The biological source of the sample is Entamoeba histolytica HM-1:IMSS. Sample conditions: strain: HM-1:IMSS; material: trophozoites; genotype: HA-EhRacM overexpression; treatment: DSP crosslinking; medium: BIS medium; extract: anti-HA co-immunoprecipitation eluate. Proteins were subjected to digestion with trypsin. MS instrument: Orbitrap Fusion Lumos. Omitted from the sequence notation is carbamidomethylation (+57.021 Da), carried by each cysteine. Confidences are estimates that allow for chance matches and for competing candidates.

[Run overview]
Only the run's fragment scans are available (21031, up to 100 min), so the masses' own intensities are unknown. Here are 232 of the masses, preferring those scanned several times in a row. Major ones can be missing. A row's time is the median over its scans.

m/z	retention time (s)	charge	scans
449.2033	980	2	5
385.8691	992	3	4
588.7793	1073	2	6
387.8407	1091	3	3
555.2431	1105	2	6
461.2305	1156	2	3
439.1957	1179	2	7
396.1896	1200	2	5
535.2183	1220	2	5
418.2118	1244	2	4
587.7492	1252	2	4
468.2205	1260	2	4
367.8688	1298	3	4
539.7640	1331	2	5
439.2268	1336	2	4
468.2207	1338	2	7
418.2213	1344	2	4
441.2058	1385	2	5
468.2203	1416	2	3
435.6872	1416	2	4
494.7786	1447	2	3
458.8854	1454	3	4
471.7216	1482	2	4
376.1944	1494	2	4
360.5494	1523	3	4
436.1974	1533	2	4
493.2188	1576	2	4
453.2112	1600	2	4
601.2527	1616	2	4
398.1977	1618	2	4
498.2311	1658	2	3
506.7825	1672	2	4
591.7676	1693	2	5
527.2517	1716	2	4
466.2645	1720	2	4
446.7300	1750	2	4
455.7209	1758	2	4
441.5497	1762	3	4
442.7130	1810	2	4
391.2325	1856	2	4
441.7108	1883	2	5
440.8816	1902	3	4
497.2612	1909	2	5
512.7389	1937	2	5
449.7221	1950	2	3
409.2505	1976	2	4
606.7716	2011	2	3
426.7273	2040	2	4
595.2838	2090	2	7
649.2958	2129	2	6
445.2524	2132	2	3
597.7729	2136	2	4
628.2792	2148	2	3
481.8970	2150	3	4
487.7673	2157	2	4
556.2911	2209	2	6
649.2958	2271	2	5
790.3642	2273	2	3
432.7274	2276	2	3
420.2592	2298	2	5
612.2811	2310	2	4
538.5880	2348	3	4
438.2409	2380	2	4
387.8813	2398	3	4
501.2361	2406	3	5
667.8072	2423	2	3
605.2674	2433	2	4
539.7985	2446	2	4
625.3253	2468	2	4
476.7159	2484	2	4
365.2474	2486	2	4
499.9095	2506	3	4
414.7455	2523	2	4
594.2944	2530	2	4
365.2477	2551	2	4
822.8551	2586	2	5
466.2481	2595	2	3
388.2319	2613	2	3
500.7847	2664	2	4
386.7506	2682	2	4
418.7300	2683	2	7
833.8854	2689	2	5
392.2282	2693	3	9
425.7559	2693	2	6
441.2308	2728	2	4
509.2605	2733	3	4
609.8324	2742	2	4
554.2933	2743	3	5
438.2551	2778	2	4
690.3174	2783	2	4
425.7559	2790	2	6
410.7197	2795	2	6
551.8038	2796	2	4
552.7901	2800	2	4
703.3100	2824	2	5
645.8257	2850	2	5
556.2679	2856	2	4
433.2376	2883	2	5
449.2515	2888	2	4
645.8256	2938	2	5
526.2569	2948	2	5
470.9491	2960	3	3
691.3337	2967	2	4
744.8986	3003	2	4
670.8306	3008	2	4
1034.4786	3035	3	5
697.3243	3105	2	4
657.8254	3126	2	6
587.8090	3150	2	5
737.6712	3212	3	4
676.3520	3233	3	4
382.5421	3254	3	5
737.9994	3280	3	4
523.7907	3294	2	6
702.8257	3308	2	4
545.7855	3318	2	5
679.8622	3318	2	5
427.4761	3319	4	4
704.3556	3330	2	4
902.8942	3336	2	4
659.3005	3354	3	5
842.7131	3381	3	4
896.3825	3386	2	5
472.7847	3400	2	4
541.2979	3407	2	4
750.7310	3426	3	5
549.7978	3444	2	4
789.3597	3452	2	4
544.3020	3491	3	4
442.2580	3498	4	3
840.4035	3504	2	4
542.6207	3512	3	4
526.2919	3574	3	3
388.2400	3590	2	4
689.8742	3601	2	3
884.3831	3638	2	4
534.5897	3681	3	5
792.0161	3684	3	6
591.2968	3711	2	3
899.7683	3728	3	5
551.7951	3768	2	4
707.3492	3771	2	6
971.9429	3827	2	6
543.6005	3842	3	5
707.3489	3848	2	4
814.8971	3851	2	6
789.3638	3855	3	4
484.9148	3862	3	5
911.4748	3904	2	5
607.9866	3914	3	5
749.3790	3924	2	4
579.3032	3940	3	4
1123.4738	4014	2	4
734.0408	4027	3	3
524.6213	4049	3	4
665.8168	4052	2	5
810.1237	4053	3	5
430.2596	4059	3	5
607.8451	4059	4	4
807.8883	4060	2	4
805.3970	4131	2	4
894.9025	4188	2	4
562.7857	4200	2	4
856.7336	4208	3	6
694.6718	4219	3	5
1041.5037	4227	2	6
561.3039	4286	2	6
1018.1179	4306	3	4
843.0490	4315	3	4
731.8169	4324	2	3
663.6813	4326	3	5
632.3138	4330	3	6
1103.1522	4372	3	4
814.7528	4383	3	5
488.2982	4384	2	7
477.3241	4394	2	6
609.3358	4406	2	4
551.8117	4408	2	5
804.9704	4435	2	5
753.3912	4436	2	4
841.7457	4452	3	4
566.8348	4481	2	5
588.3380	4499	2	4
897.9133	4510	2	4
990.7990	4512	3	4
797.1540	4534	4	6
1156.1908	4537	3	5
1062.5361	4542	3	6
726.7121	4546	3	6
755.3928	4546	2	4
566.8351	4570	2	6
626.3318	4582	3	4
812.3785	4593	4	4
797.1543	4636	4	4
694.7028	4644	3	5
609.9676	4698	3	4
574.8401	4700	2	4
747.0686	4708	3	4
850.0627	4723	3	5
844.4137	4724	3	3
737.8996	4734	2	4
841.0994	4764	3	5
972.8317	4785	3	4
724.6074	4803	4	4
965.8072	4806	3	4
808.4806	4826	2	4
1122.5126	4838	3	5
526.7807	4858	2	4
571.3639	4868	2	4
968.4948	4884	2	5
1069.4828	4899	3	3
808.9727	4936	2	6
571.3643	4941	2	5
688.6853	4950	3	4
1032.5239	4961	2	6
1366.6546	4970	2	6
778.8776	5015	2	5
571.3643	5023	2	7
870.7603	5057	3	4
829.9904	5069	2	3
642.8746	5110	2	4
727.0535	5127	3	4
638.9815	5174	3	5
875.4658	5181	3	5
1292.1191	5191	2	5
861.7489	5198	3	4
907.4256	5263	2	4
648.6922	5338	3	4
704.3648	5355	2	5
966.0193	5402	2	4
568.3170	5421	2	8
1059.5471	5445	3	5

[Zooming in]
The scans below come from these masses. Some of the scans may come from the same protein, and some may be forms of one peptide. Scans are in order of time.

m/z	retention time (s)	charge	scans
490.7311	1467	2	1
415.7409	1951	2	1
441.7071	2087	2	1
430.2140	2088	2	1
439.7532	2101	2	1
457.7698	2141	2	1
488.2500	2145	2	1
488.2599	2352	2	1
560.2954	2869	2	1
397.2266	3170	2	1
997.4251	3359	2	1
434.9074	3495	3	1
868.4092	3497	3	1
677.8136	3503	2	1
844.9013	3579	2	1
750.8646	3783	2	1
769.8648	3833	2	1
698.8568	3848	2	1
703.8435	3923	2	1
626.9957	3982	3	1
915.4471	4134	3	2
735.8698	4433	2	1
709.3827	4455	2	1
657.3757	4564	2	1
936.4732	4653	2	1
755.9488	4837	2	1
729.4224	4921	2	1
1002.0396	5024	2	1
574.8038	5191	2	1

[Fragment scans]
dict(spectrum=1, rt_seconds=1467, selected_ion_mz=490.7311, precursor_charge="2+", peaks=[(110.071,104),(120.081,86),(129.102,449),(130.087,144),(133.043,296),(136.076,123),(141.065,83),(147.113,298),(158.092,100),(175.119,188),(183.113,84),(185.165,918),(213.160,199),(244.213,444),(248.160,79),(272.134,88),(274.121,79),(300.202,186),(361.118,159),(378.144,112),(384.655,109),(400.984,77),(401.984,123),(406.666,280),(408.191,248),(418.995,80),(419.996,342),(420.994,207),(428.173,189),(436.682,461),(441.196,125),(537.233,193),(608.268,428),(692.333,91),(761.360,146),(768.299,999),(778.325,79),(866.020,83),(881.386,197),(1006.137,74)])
Ion assignments:
mz,ion
147.113,y1 +K
248.160,y2 +T
408.191,y3 +C
537.233,y4 +E
608.268,y5 +A
768.299,y6 +C
384.655,y6^2
881.386,y7 +L
441.196,y7^2
213.160,b2 +VL
129.102,y1-H2O
130.087,y1-NH3
185.165,a2
274.121,internal LC
361.118,internal CAE
133.043,imm. C(cam)
What it could be:
1. VLCAECTK [99%]
Protein: Rho guanine nucleotide exchange factor, putative (EHI_021230, C4M038)

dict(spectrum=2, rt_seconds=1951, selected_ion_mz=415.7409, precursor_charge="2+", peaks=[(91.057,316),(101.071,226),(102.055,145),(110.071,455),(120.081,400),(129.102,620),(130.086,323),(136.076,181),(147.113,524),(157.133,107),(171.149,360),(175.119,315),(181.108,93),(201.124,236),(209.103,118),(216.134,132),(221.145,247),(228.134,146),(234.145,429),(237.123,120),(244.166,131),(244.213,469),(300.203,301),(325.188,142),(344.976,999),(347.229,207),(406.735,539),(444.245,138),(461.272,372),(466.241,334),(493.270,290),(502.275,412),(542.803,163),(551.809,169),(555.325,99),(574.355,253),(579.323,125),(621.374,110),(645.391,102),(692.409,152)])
Ion assignments:
mz,ion
147.113,y1 +K
234.145,y2 +S
347.229,y3 +L
461.272,y4 +N
574.355,y5 +L
645.391,y6 +A
129.102,y1-H2O
130.086,y1-NH3
216.134,y2-H2O
444.245,y4-NH3
466.241,b5-H2O
579.323,b6-H2O
101.071,a1
406.735,precursor-H2O^2
What it could be:
1. QGALNLSK [99%]
Protein: RNA helicase (EHI_151600, C4LSK1)

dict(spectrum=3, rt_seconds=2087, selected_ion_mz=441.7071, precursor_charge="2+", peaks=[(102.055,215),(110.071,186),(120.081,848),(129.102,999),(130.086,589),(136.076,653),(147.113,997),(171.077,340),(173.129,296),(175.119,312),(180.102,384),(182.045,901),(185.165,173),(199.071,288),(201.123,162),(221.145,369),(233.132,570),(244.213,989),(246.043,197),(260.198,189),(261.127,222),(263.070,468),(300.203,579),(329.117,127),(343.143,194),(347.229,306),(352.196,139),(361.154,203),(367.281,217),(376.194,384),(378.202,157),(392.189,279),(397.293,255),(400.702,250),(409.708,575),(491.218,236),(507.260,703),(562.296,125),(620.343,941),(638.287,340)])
Ion assignments:
mz,ion
147.113,y1 +K
260.198,y2 +L
347.229,y3 +S
507.260,y4 +C
620.343,y5 +L
263.070,b2 +DM[Oxidation]
129.102,y1-H2O
130.086,y1-NH3
199.071,b2-CH4SO
409.708,precursor-CH4SO^2
343.143,internal LCS-H2O
361.154,internal LCS
What it could be:
1. DM[Oxidation]LCSLK [99%]
Protein: Uncharacterized protein (EHI_013190, C4LX85)

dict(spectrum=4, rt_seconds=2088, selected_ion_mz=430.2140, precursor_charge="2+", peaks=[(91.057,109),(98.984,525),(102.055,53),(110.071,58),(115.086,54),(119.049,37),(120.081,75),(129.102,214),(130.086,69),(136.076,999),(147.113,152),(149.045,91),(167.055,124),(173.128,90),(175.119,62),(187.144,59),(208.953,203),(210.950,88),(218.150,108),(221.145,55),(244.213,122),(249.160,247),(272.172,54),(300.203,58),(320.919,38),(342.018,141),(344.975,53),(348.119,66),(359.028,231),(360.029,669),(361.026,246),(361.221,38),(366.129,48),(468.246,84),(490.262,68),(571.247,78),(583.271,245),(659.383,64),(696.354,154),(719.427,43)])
Ion assignments:
mz,ion
147.113,y1 +K
218.150,y2 +A
468.246,y4 +SY
583.271,y5 +D
696.354,y6 +L
129.102,y1-H2O
130.086,y1-NH3
249.160,a2
348.119,internal DSY-H2O
366.129,internal DSY
136.076,imm. Y
What it could be:
1. YLDSYAK [99%]
Protein: Rho guanine nucleotide exchange factor, putative (EHI_021230, C4M038)

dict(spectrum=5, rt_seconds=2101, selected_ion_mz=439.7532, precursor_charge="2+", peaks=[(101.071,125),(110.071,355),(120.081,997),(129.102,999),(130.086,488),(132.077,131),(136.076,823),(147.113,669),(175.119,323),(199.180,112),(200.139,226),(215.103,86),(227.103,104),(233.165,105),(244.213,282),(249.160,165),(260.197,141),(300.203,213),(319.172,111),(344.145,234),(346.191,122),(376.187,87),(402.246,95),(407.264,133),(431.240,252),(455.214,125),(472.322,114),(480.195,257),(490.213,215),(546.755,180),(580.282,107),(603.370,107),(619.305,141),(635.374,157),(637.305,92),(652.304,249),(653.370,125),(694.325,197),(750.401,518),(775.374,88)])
Ion assignments:
mz,ion
147.113,y1 +K
260.197,y2 +I
407.264,y3 +F
635.374,y5 +VE
750.401,y6 +D
619.305,b5
129.102,y1-H2O
130.086,y1-NH3
227.103,b2-NH3
455.214,b4-NH3
431.240,precursor-NH3^2
344.145,internal DVE
376.187,internal VEF
120.081,imm. F
What it could be:
1. KDVEFIK [99%]
Protein: RNA helicase (EHI_151600, C4LSK1)

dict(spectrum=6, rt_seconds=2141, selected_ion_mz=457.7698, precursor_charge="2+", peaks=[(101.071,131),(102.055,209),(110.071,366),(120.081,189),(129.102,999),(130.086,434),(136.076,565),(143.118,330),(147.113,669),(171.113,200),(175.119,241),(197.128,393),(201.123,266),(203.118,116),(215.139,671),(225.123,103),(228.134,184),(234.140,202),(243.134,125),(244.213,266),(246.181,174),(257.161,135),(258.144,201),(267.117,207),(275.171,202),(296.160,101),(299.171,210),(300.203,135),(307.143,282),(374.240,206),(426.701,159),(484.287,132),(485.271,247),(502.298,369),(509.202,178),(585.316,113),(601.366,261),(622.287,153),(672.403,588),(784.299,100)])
Ion assignments:
mz,ion
147.113,y1 +K
275.171,y2 +Q
374.240,y3 +V
502.298,y4 +Q
601.366,y5 +V
672.403,y6 +A
243.134,b2 +EL
129.102,y1-H2O
130.086,y1-NH3
257.161,y2-H2O
258.144,y2-NH3
484.287,y4-H2O
485.271,y4-NH3
225.123,b2-H2O
296.160,b3-H2O
102.055,a1
215.139,a2
143.118,internal AV-CO
171.113,internal AV
228.134,internal VQ
299.171,internal AVQ
101.071,imm. Q
What it could be:
1. ELAVQVQK [99%]
Protein: RNA helicase (EHI_151600, C4LSK1)

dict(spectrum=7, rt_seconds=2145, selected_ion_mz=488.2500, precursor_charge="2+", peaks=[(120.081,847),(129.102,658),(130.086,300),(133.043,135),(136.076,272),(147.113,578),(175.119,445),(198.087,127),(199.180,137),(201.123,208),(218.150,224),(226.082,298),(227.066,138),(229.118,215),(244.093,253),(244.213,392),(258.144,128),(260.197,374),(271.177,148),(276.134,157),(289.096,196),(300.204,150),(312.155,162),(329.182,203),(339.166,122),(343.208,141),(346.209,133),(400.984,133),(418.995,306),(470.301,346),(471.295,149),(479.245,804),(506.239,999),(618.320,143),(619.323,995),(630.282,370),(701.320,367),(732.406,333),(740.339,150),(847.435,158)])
Ion assignments:
mz,ion
147.113,y1 +K
218.150,y2 +A
346.209,y3 +Q
506.239,y4 +C
619.323,y5 +L
732.406,y6 +I
847.435,y7 +D
244.093,b2 +QD
129.102,y1-H2O
130.086,y1-NH3
201.123,y2-NH3
226.082,b2-H2O
227.066,b2-NH3
339.166,b3-H2O
740.339,b6-H2O
329.182,a3
479.245,precursor-H2O^2
229.118,internal DI
289.096,internal CQ
133.043,imm. C(cam)
What it could be:
1. QDILCQAK [99%]
Protein: RNA helicase (EHI_151600, C4LSK1)

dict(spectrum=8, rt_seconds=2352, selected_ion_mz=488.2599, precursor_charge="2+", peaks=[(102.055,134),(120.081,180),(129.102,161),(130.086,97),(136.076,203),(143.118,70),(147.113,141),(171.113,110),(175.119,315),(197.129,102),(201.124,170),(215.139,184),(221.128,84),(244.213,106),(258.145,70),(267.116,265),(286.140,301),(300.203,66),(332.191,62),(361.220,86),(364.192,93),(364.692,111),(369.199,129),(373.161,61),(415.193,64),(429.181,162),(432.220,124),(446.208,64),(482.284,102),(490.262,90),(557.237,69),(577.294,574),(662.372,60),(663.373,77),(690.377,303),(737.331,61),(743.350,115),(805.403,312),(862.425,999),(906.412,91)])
Ion assignments:
mz,ion
175.119,y1 +R
361.220,y3 +SV
490.262,y4 +E
577.294,y5 +S
690.377,y6 +I
805.403,y7 +D
862.425,y8 +G
171.113,b2 +IG
286.140,b3 +D
143.118,a2
258.145,a3
201.124,internal IS
102.055,imm. E
What it could be:
1. IGDISESVR [99%]
Protein: Uncharacterized protein (EHI_013190, C4LX85)

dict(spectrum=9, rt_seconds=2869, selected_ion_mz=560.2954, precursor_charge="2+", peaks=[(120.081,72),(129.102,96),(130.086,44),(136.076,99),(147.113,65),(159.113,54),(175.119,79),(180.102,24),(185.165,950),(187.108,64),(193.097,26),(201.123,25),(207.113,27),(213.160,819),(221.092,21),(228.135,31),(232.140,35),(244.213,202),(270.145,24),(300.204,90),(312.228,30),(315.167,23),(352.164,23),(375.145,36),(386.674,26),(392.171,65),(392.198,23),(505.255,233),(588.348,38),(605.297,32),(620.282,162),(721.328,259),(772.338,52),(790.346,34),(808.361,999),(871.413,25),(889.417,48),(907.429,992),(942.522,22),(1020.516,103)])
Ion assignments:
mz,ion
175.119,y1 +R
232.140,y2 +G
392.171,y3 +C
505.255,y4 +L
620.282,y5 +D
721.328,y6 +T
808.361,y7 +S
907.429,y8 +V
1020.516,y9 +L
213.160,b2 +VL
312.228,b3 +V
375.145,y3-NH3
352.164,y6-H2O^2
790.346,y7-H2O
889.417,y8-H2O
185.165,a2
159.113,internal VS-CO
187.108,internal VS
What it could be:
1. VLVSTDLCGR [99%]
Protein: RNA helicase (EHI_151600, C4LSK1)

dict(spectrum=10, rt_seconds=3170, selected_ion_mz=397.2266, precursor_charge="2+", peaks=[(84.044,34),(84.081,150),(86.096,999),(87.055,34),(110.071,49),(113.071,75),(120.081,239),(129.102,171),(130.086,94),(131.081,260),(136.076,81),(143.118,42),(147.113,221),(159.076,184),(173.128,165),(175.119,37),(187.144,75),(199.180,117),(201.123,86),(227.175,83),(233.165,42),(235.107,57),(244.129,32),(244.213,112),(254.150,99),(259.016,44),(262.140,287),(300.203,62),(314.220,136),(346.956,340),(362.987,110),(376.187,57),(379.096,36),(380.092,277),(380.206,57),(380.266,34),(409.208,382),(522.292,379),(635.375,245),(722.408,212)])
Ion assignments:
mz,ion
147.113,y1 +K
262.140,y2 +D
409.208,y3 +F
522.292,y4 +L
635.375,y5 +L
722.408,y6 +S
159.076,b2 +AS
129.102,y1-H2O
130.086,y1-NH3
244.129,y2-H2O
254.150,b3-H2O
131.081,a2
173.128,internal SL-CO
199.180,internal LL-CO
201.123,internal SL
227.175,internal LL
376.187,internal LFD
84.081,imm. K-NH3
86.096,imm. L/I
120.081,imm. F
What it could be:
1. ASLLFDK [99%]
Protein: Rho guanine nucleotide exchange factor, putative (EHI_021230, C4M038)

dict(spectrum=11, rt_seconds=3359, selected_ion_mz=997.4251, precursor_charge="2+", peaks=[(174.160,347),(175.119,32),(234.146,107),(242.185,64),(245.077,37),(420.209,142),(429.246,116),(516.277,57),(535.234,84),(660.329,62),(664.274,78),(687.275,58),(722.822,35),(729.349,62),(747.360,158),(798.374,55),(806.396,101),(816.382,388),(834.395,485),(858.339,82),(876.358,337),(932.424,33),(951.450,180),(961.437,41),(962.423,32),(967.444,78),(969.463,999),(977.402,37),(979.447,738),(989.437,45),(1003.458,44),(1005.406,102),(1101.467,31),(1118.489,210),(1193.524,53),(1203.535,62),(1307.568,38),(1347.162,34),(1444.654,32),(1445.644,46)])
Ion assignments:
mz,ion
234.146,y2 +SK
420.209,y4 +GE
245.077,b2 +DE
687.275,b6
858.339,b8 +NG
1005.406,b9 +F
1118.489,b10 +I
1101.467,b10-NH3
What it could be:
1. DEFGTHNGFIPDENGESK with an M+1 precursor [75%]
Protein: 1,4-alpha-glucan branching enzyme (EHI_106090, C4M384), if the peptide is right

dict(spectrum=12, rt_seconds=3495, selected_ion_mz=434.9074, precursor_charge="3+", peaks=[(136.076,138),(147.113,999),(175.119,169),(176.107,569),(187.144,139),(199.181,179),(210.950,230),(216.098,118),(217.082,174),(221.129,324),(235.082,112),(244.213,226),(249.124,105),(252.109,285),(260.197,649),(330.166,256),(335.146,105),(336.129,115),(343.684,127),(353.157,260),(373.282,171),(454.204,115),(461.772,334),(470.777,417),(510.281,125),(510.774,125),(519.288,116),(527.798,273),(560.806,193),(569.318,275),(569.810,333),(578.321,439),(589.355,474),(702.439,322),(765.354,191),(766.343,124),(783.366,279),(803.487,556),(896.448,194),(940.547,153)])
Ion assignments:
mz,ion
147.113,y1 +K
260.197,y2 +L
373.282,y3 +I
187.144,y3^2
589.355,y5 +SE
702.439,y6 +L
803.487,y7 +T
940.547,y8 +H
470.777,y8^2
527.798,y9^2 +N
578.321,y10^2 +T
249.124,b2 +FT
461.772,y8-H2O^2
519.288,y9-NH3^2
569.318,y10-H2O^2
569.810,y10-NH3^2
221.129,a2
216.098,internal TN
217.082,internal SE
252.109,internal NH
330.166,internal LSE
335.146,internal TNH-H2O
353.157,internal TNH
454.204,internal TNHT
What it could be:
1. FTNHTLSEILK [99%]
Protein: Uncharacterized protein (EHI_013190, C4LX85)

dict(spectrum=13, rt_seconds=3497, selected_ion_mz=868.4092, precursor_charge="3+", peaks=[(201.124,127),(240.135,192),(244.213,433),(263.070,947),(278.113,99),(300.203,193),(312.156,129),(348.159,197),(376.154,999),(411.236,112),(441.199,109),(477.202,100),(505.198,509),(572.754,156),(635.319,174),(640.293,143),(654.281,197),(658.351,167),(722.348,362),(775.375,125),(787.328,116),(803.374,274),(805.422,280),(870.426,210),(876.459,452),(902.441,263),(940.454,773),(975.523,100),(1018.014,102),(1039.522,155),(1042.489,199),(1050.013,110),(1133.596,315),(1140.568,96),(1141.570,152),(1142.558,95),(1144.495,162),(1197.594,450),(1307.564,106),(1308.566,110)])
Ion assignments:
mz,ion
635.319,y5
722.348,y6 +S
940.454,y8 +AF
1039.522,y9 +V
1140.568,y10 +T
1197.594,y11 +G
1050.013,y19^2
263.070,b2 +M[Oxidation]D
376.154,b3 +I
505.198,b4 +E
787.328,b7 +PAN
1144.495,b10 +KDN
572.754,b10^2
1307.564,b11 +Y
654.281,b11^2
658.351,y6-CH4SO
805.422,y7-CH4SO
876.459,y8-CH4SO
975.523,y9-CH4SO
1133.596,y11-CH4SO
1018.014,y19-CH4SO^2
312.156,b3-CH4SO
441.199,b4-CH4SO
348.159,a3
477.202,a4
201.124,internal TV
278.113,internal NY
411.236,internal PANK
1308.566,b11 13C
What it could be:
1. M[Oxidation]DIEPANKDNYVGTVAFSNM[Oxidation]NLK [99%]
Protein: RNA helicase (EHI_151600, C4LSK1)

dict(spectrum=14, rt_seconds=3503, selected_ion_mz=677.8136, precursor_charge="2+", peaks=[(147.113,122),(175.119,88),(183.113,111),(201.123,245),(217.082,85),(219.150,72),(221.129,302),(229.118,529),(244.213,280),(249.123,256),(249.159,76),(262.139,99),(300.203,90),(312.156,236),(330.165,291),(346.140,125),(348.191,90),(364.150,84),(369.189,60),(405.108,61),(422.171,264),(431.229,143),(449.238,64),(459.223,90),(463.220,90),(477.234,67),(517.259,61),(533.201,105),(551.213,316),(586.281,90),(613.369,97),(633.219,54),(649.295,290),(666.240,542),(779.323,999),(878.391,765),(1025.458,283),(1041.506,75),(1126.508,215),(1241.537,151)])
Ion assignments:
mz,ion
147.113,y1 +K
262.139,y2 +D
422.171,y3 +C
551.213,y4 +E
666.240,y5 +D
779.323,y6 +I
878.391,y7 +V
1025.458,y8 +F
1126.508,y9 +T
1241.537,y10 +D
229.118,b2 +LD
330.165,b3 +T
477.234,b4 +F
533.201,y4-H2O
312.156,b3-H2O
459.223,b4-H2O
201.123,a2
449.238,a4
217.082,internal DT
221.129,internal TF-CO
249.123,internal TF
346.140,internal DTF-H2O
348.191,internal TFV
364.150,internal DTF
405.108,internal DEC
463.220,internal DTFV
What it could be:
1. LDTFVIDECDK [99%]
Protein: RNA helicase (EHI_151600, C4LSK1)

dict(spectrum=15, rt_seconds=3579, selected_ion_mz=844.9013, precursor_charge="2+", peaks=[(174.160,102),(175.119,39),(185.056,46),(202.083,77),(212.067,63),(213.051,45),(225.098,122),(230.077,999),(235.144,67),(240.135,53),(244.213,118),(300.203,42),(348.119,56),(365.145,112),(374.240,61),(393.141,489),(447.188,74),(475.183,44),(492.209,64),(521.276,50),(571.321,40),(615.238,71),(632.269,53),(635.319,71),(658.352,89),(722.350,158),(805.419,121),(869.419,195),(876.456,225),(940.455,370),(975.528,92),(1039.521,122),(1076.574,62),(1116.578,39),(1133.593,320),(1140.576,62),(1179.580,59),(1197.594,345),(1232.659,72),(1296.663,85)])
Relative to scan 13, this peptide measures about 914.42 Da lighter. Recurring here: scan 13's y5, y6, y8, y9, y10 and y11. Shifted by that mass: scan 13's b10 to 230.077 (b2 here), b11 to 393.141 (b3 here).
Ion assignments:
mz,ion
374.240,y3 +NLK
521.276,y4 +M[Oxidation]
635.319,y5 +N
722.350,y6 +S
869.419,y7 +F
940.455,y8 +A
1039.521,y9 +V
1140.576,y10 +T
1197.594,y11 +G
1296.663,y12 +V
230.077,b2 +DN
393.141,b3 +Y
492.209,b4 +V
571.321,y5-CH4SO
658.352,y6-CH4SO
805.419,y7-CH4SO
876.456,y8-CH4SO
975.528,y9-CH4SO
1076.574,y10-CH4SO
1133.593,y11-CH4SO
1179.580,y11-H2O
1232.659,y12-CH4SO
212.067,b2-H2O
213.051,b2-NH3
475.183,b4-NH3
632.269,b6-H2O
202.083,a2
365.145,a3
What it could be:
1. DNYVGTVAFSNM[Oxidation]NLK [99%]
Protein: RNA helicase (EHI_151600, C4LSK1)

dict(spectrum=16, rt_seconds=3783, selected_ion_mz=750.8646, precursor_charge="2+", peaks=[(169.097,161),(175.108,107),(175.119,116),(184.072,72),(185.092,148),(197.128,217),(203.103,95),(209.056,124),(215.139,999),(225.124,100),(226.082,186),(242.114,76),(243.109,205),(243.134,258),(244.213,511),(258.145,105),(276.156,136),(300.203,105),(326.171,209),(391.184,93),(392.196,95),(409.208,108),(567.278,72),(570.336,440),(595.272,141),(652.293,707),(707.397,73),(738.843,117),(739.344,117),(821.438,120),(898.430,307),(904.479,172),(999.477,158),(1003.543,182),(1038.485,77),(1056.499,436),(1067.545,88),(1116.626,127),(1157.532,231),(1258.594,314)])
Ion assignments:
mz,ion
276.156,y2 +EK
391.184,y3 +D
595.272,y5 +GF
652.293,y6 +G
898.430,y8 +FV
999.477,y9 +T
1056.499,y10 +G
1258.594,y12 +TT
243.134,b2 +EI
258.145,y2-H2O
1038.485,y10-H2O
225.124,b2-H2O
326.171,b3-H2O
215.139,a2
175.108,internal TT-CO
185.092,internal TT-H2O
203.103,internal TT
What it could be:
1. EITTGTFVGGFDEK [99%]
Protein: RNA helicase (EHI_151600, C4LSK1)

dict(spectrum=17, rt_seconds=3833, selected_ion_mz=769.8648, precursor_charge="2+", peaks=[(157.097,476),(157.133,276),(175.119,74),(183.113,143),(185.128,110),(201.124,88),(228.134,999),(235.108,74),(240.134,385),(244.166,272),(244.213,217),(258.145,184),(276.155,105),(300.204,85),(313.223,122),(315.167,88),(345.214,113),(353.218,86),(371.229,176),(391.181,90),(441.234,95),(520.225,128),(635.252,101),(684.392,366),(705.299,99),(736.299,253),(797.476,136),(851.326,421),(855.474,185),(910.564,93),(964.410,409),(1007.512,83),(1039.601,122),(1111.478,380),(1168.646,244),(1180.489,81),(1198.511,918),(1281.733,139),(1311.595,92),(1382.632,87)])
Ion assignments:
mz,ion
276.155,y2 +EK
391.181,y3 +D
520.225,y4 +E
635.252,y5 +D
736.299,y6 +T
851.326,y7 +D
964.410,y8 +I
1111.478,y9 +F
1198.511,y10 +S
1311.595,y11 +I
1382.632,y12 +A
157.097,b2 +GV
228.134,b3 +A
258.145,y2-H2O
157.133,internal AI-CO
183.113,internal IS-H2O
185.128,internal AI
201.124,internal IS
235.108,internal SF
What it could be:
1. GVAISFIDTDEDEK [99%]
Protein: RNA helicase (EHI_151600, C4LSK1)
Further peaks fit a co-eluting peptide: EKIEEIIPEITPK, 2+, precursor 769.94. Ions: y2 244.166, y3 345.214, b3 371.229, y6 684.392, y7 797.476, y8 910.564, y9 1039.601, y10 1168.646, y11 1281.733

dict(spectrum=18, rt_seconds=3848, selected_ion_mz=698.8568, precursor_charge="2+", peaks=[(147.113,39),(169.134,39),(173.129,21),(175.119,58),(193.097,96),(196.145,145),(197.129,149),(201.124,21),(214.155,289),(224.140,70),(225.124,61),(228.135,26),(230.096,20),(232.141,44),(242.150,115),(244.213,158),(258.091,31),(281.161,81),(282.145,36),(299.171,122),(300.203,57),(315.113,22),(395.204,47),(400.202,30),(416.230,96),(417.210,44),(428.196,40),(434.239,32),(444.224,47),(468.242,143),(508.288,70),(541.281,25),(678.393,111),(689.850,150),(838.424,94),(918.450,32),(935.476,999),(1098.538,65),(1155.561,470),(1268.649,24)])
Ion assignments:
mz,ion
175.119,y1 +R
232.141,y2 +G
395.204,y3 +Y
508.288,y4 +L
678.393,y6 +GI
838.424,y7 +C
935.476,y8 +P
468.242,y8^2
1098.538,y9 +Y
1155.561,y10 +G
1268.649,y11 +I
242.150,b2 +QI
299.171,b3 +G
918.450,y8-NH3
224.140,b2-H2O
225.124,b2-NH3
281.161,b3-H2O
282.145,b3-NH3
444.224,b4-H2O
541.281,b5-H2O
214.155,a2
689.850,precursor-H2O^2
230.096,internal PC-CO
258.091,internal PC
315.113,internal PCG
428.196,internal PCGI
What it could be:
1. QIGYPCGILYGR [99%]
Protein: RNA helicase (EHI_151600, C4LSK1)

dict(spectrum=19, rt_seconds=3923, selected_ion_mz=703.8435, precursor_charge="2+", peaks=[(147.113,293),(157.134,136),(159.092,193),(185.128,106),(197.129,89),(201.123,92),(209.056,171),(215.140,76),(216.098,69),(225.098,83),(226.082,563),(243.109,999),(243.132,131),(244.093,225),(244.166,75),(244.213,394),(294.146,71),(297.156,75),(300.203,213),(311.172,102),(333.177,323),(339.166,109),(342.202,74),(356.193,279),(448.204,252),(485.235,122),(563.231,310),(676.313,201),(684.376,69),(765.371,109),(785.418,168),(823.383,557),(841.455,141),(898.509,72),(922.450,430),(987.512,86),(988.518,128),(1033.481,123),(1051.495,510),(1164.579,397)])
Ion assignments:
mz,ion
147.113,y1 +K
333.177,y3 +GE
448.204,y4 +D
563.231,y5 +D
676.313,y6 +I
823.383,y7 +F
922.450,y8 +V
1051.495,y9 +E
1164.579,y10 +L
243.109,b2 +NQ
356.193,b3 +L
485.235,b4 +E
1033.481,y9-H2O
225.098,b2-H2O
226.082,b2-NH3
339.166,b3-NH3
215.140,internal LE-CO
243.132,internal LE
342.202,internal LEV
What it could be:
1. NQLEVFIDDGEK [99%]
Protein: RNA helicase (EHI_151600, C4LSK1)

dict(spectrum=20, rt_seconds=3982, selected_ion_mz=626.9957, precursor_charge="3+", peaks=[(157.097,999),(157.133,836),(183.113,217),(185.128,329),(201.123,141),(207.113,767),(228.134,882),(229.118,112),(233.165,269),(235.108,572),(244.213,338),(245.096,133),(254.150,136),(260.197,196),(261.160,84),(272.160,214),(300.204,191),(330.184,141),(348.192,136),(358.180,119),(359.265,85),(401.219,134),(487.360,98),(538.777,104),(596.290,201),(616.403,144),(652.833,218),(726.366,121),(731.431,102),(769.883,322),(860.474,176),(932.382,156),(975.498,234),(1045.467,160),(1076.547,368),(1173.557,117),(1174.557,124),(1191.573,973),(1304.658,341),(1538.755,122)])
Against scan 17, the neutral mass is about 340.25 Da heavier. Recurring here: scan 17's b2 and b3. Shifted by that mass: that scan's y2 to 616.403 (y5 here), y3 to 731.431 (y6 here), y4 to 860.474 (y7 here), y5 to 975.498 (y8 here), y6 to 1076.547 (y9 here).
Ion assignments:
mz,ion
260.197,y2 +LK
359.265,y3 +V
487.360,y4 +K
616.403,y5 +E
731.431,y6 +D
860.474,y7 +E
975.498,y8 +D
1076.547,y9 +T
538.777,y9^2
1191.573,y10 +D
596.290,y10^2
1304.658,y11 +I
652.833,y11^2
726.366,y12^2 +F
1538.755,y13 +S
769.883,y13^2
157.097,b2 +GV
228.134,b3 +A
1173.557,y10-H2O
1174.557,y10-NH3
157.133,internal AI-CO
183.113,internal IS-H2O
185.128,internal AI
201.123,internal IS
207.113,internal SF-CO
229.118,internal ID
233.165,internal FI-CO
235.108,internal SF
254.150,internal AIS-H2O
261.160,internal FI
272.160,internal AIS
330.184,internal ISF-H2O
348.192,internal ISF
What it could be:
1. GVAISFIDTDEDEKVLK [99%]
Protein: RNA helicase (EHI_151600, C4LSK1)

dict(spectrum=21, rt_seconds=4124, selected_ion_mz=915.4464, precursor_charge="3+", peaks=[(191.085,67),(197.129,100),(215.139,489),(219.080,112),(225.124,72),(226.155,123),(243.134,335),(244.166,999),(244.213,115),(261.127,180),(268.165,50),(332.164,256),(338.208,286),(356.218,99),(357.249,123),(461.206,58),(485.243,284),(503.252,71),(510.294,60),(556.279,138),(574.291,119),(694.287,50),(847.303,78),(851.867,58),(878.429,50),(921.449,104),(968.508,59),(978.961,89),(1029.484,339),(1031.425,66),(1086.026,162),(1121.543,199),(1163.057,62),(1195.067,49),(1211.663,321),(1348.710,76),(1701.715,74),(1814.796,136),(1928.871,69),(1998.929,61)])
Ion assignments:
mz,ion
244.166,y2 +PK
357.249,y3 +I
1211.663,y11
921.449,y16^2
978.961,y17^2 +D
1029.484,y18^2 +T
1086.026,y19^2 +I
1121.543,y20^2 +A
1195.067,y21^2 +M[Oxidation]
243.134,b2 +EI
356.218,b3 +L
503.252,b4 +M[Oxidation]
574.291,b5 +A
226.155,y2-H2O
1163.057,y21-CH4SO^2
225.124,b2-H2O
338.208,b3-H2O
485.243,b4-H2O
510.294,b5-CH4SO
556.279,b5-H2O
215.139,a2
191.085,internal M[Oxidation]A-CO
219.080,internal M[Oxidation]A
261.127,internal LM[Oxidation]
332.164,internal LM[Oxidation]A
What it could be:
1. EILM[Oxidation]AITDCGFEHPSEVQSQVIPK [90%]
Protein: RNA helicase (EHI_151600, C4LSK1)

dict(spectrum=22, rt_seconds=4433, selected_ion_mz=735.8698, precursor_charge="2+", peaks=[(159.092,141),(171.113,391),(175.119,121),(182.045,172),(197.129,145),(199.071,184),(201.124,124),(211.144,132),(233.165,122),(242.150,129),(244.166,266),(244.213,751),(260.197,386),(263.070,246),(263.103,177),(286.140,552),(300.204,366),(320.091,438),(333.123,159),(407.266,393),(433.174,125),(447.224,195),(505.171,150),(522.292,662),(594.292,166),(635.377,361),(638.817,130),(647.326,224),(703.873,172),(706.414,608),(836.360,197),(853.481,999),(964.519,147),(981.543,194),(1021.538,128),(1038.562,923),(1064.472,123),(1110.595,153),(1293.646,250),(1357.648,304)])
Ion assignments:
mz,ion
260.197,y2 +IK
407.266,y3 +F
522.292,y4 +D
635.377,y5 +I
706.414,y6 +A
853.481,y7 +F
981.543,y8 +Q
1038.562,y9 +G
1357.648,y12 +GDM[Oxidation]
171.113,b2 +IG
286.140,b3 +D
433.174,b4 +M[Oxidation]
836.360,b8
1064.472,b10 +ID
964.519,y8-NH3
1021.538,y9-NH3
1293.646,y12-CH4SO
703.873,precursor-CH4SO^2
263.070,internal DM[Oxidation]
263.103,internal DF
320.091,internal GDM[Oxidation]
333.123,internal M[Oxidation]GQ
447.224,internal FAID
What it could be:
1. IGDM[Oxidation]GQFAIDFIK [99%]
Protein: Uncharacterized protein (EHI_013190, C4LX85)

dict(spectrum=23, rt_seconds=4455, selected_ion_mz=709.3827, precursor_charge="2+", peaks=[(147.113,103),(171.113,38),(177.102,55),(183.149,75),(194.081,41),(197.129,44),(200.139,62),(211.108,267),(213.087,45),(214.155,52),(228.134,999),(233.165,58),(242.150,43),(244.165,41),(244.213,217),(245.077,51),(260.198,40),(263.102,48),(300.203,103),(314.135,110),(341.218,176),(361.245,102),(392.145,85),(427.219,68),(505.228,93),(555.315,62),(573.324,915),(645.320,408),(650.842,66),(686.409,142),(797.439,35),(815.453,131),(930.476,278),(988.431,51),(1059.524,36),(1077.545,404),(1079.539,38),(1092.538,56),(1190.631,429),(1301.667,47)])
Ion assignments:
mz,ion
147.113,y1 +K
260.198,y2 +L
361.245,y3 +T
573.324,y5 +PD
686.409,y6 +I
815.453,y7 +E
930.476,y8 +D
1077.545,y9 +F
1190.631,y10 +L
228.134,b2 +VQ
341.218,b3 +L
555.315,y5-H2O
797.439,y7-H2O
1301.667,y11-NH3
650.842,y11-H2O^2
211.108,b2-NH3
200.139,a2
213.087,internal PD
214.155,internal QL-CO
242.150,internal QL
245.077,internal DE
263.102,internal FD
314.135,internal PDT
392.145,internal FDE
427.219,internal IPDT
505.228,internal LFDE
What it could be:
1. VQLFDEIPDTLK [99%]
Protein: Uncharacterized protein (EHI_013190, C4LX85)

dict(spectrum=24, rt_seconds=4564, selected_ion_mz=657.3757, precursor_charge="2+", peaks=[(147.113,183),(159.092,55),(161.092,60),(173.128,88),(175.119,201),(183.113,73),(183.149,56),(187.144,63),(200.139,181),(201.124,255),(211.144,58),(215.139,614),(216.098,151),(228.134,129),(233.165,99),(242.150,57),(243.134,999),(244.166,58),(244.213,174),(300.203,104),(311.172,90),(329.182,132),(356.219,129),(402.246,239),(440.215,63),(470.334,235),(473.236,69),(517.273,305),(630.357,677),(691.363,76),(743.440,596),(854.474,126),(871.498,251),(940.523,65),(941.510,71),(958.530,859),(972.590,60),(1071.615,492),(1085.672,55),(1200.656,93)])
Ion assignments:
mz,ion
175.119,y1 +R
402.246,y3 +QV
517.273,y4 +D
630.357,y5 +I
743.440,y6 +I
871.498,y7 +Q
958.530,y8 +S
1071.615,y9 +L
1200.656,y10 +E
243.134,b2 +LE
356.219,b3 +L
854.474,y7-NH3
940.523,y8-H2O
941.510,y8-NH3
215.139,a2
173.128,internal LS-CO
183.113,internal LS-H2O
200.139,internal QV-CO
201.124,internal LS
216.098,internal SQ
228.134,internal QV
242.150,internal QI
311.172,internal LSQ-H2O
329.182,internal LSQ
What it could be:
1. LELSQIIDQVR [99%]
Protein: Ras GTPase-activating protein, putative (EHI_140560, C4M3M8)

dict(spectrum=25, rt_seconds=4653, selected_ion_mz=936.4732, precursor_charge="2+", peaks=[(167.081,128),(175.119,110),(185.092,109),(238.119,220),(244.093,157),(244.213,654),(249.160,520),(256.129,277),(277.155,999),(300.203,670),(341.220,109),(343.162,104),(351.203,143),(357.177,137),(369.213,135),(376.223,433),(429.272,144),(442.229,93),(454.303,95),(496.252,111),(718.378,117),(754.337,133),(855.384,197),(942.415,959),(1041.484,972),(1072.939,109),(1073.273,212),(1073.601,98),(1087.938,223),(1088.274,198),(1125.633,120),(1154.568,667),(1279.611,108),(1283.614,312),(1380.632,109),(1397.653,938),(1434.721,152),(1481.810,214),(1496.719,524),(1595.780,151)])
Ion assignments:
mz,ion
175.119,y1 +R
496.252,y4 +SYA
754.337,y6 +EE
855.384,y7 +T
942.415,y8 +S
1041.484,y9 +V
1154.568,y10 +I
1283.614,y11 +E
1397.653,y12 +N
1496.719,y13 +V
1595.780,y14 +V
277.155,b2 +LY
376.223,b3 +V
718.378,b6 +VNE
1380.632,y12-NH3
249.160,a2
244.093,internal NE
343.162,internal VNE
357.177,internal NEI
442.229,internal VVNE
What it could be:
1. LYVVNEIVSTEESYAR [99%]
Protein: Rho guanine nucleotide exchange factor, putative (EHI_021230, C4M038)

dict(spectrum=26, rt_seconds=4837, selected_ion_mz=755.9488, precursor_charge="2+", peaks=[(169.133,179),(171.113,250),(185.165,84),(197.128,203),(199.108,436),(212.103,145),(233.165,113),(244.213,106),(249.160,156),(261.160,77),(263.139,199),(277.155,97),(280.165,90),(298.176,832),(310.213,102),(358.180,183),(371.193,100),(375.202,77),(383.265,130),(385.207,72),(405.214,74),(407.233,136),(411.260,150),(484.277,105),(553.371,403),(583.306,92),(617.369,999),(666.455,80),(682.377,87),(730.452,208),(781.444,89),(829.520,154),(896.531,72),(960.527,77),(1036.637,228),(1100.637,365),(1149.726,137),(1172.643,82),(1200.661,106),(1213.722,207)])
Ion assignments:
mz,ion
407.233,y3 +M[Oxidation]LK
617.369,y5 +PI
730.452,y6 +I
829.520,y7 +V
1100.637,y10 +GDV
1213.722,y11 +I
199.108,b2 +TP
298.176,b3 +V
411.260,b4 +I
583.306,b6 +GD
682.377,b7 +V
781.444,b8 +V
553.371,y5-CH4SO
666.455,y6-CH4SO
1036.637,y10-CH4SO
1149.726,y11-CH4SO
280.165,b3-H2O
171.113,a2
383.265,a4
169.133,internal PV-CO
197.128,internal PV
310.213,internal PVI
358.180,internal PIM[Oxidation]
371.193,internal GDVV
385.207,internal VIGD
What it could be:
1. TPVIGDVVIPIM[Oxidation]LK [99%]
Protein: Uncharacterized protein (EHI_013190, C4LX85)

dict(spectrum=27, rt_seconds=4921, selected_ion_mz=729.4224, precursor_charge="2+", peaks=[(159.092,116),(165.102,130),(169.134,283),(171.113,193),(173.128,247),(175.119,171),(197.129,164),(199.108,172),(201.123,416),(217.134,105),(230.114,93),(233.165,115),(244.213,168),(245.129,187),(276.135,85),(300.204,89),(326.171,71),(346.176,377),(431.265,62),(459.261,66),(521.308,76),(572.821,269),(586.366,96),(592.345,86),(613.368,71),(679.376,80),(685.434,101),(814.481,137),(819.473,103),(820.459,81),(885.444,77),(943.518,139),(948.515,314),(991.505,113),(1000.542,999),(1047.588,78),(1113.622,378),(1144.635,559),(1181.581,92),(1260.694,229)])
Ion assignments:
mz,ion
521.308,y4
592.345,y5 +A
819.473,y7 +QV
948.515,y8 +E
1047.588,y9 +V
1144.635,y10 +P
572.821,y10^2
201.123,b2 +SL
173.128,a2
326.171,internal PVE
What it could be:
1. SLIPVEQVANFIK [99%]
Protein: Geranylgeranyl transferase type-2 subunit beta (EHI_025110, A0A8U0WQ10)
Further peaks fit a co-eluting peptide: TPFIGEEVANLIR, 2+, precursor 729.90. Ions: y1 175.119, b2 199.108, b3 346.176, b4 459.261, y5 586.366, y6 685.434, y7 814.481, y8 943.518, y9 1000.542, y10 1113.622, y11 1260.694

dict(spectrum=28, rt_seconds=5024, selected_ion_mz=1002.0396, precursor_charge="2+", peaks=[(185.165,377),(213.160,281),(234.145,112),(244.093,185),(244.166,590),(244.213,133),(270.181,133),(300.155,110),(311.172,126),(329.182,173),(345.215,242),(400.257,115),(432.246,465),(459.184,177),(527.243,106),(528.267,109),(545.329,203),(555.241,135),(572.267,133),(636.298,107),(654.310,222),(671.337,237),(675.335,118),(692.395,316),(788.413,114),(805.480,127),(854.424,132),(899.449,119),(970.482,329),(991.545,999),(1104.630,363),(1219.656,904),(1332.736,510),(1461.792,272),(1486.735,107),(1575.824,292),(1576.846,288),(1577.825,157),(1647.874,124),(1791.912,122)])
Ion assignments:
mz,ion
244.166,y2 +PK
345.215,y3 +T
432.246,y4 +S
545.329,y5 +I
692.395,y6 +F
805.480,y7 +I
991.545,y9 +GE
1104.630,y10 +I
1219.656,y11 +D
1332.736,y12 +I
1461.792,y13 +E
1575.824,y14 +N
788.413,y14^2
213.160,b2 +VL
270.181,b3 +G
671.337,b7
899.449,b9 +ID
654.310,b7-NH3
185.165,a2
244.093,internal NE
300.155,internal IGE
329.182,internal LGSA
What it could be:
1. VLGSANEIDIGEIFISTPK [99%]
Protein: RNA helicase (EHI_151600, C4LSK1)

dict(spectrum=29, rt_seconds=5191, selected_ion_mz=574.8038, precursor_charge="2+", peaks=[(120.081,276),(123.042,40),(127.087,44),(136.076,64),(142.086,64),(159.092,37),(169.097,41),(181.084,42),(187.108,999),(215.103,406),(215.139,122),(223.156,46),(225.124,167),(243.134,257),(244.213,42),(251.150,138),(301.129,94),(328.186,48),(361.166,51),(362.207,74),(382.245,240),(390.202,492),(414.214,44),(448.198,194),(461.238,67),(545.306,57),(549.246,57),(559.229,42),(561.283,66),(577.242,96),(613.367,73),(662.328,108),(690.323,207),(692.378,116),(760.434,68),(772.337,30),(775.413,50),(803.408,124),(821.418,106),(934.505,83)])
Ion assignments:
mz,ion
382.245,y3 +HLI
545.306,y4 +Y
692.378,y5 +F
821.418,y6 +E
934.505,y7 +L
215.103,b2 +DV
328.186,b3 +L
803.408,y6-H2O
187.108,a2
215.139,internal LE-CO
223.156,internal HL-CO
225.124,internal LE-H2O
243.134,internal LE
251.150,internal HL
301.129,internal YH
390.202,internal LEF
414.214,internal YHL
448.198,internal FYH
561.283,internal FYHL
577.242,internal EFYH
120.081,imm. F
136.076,imm. Y
What it could be:
1. DVLEFYHLI [99%]
Protein: Geranylgeranyl transferase type-2 subunit beta (EHI_025110, A0A8U0WQ10)

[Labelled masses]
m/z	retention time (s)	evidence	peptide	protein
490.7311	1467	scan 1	VLCAECTK	Rho guanine nucleotide exchange factor, putative (C4M038)
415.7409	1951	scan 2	QGALNLSK	RNA helicase (C4LSK1)
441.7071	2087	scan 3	DM[Oxidation]LCSLK	Uncharacterized protein (C4LX85)
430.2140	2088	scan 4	YLDSYAK	Rho guanine nucleotide exchange factor, putative (C4M038)
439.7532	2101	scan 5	KDVEFIK	RNA helicase (C4LSK1)
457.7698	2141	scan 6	ELAVQVQK	RNA helicase (C4LSK1)
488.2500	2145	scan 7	QDILCQAK	RNA helicase (C4LSK1)
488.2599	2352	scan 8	IGDISESVR	Uncharacterized protein (C4LX85)
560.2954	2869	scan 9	VLVSTDLCGR	RNA helicase (C4LSK1)
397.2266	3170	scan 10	ASLLFDK	Rho guanine nucleotide exchange factor, putative (C4M038)
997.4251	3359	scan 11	DEFGTHNGFIPDENGESK with an M+1 precursor (uncertain)	1,4-alpha-glucan branching enzyme (C4M384), if the peptide is right
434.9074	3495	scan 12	FTNHTLSEILK	Uncharacterized protein (C4LX85)
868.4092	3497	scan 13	M[Oxidation]DIEPANKDNYVGTVAFSNM[Oxidation]NLK	RNA helicase (C4LSK1)
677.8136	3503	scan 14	LDTFVIDECDK	RNA helicase (C4LSK1)
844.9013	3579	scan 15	DNYVGTVAFSNM[Oxidation]NLK	RNA helicase (C4LSK1)
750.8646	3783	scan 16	EITTGTFVGGFDEK	RNA helicase (C4LSK1)
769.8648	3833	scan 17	GVAISFIDTDEDEK	RNA helicase (C4LSK1)
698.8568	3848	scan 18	QIGYPCGILYGR	RNA helicase (C4LSK1)
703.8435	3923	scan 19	NQLEVFIDDGEK	RNA helicase (C4LSK1)
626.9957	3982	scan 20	GVAISFIDTDEDEKVLK	RNA helicase (C4LSK1)
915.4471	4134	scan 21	EILM[Oxidation]AITDCGFEHPSEVQSQVIPK	RNA helicase (C4LSK1)
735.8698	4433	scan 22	IGDM[Oxidation]GQFAIDFIK	Uncharacterized protein (C4LX85)
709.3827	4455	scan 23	VQLFDEIPDTLK	Uncharacterized protein (C4LX85)
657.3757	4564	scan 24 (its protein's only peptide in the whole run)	LELSQIIDQVR	Ras GTPase-activating protein, putative (C4M3M8) (rests on one peptide)
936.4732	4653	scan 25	LYVVNEIVSTEESYAR	Rho guanine nucleotide exchange factor, putative (C4M038)
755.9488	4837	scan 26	TPVIGDVVIPIM[Oxidation]LK	Uncharacterized protein (C4LX85)
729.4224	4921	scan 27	SLIPVEQVANFIK	Geranylgeranyl transferase type-2 subunit beta (A0A8U0WQ10)
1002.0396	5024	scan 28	VLGSANEIDIGEIFISTPK	RNA helicase (C4LSK1)
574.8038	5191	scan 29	DVLEFYHLI	Geranylgeranyl transferase type-2 subunit beta (A0A8U0WQ10)

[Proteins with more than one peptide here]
- Scans 1, 4, 10 and 25: 4 peptides of Rho guanine nucleotide exchange factor, putative (EHI_021230, C4M038). These scans cover residues 5-20, 102-108, 174-180 and 363-370 of its 455 residues.
- Scans 2, 5, 6, 7, 9, 13, 14, 15, 16, 17, 18, 19, 20, 21 and 28: 15 peptides of RNA helicase (EHI_151600, C4LSK1). These scans cover residues 19-41, 43-66, 71-78, 112-119, 135-155, 175-212, 237-248, 301-312, 332-341 and 377-393 of its 419 residues.
- Scans 3, 8, 12, 22, 23 and 26: 6 peptides of Uncharacterized protein (EHI_013190, C4LX85). These scans cover residues 669-681, 733-746 and 752-790 of its 853 residues.
- Scans 27 and 29: 2 peptides of Geranylgeranyl transferase type-2 subunit beta (EHI_025110, A0A8U0WQ10). These scans cover residues 99-111 and 307-315 of its 315 residues.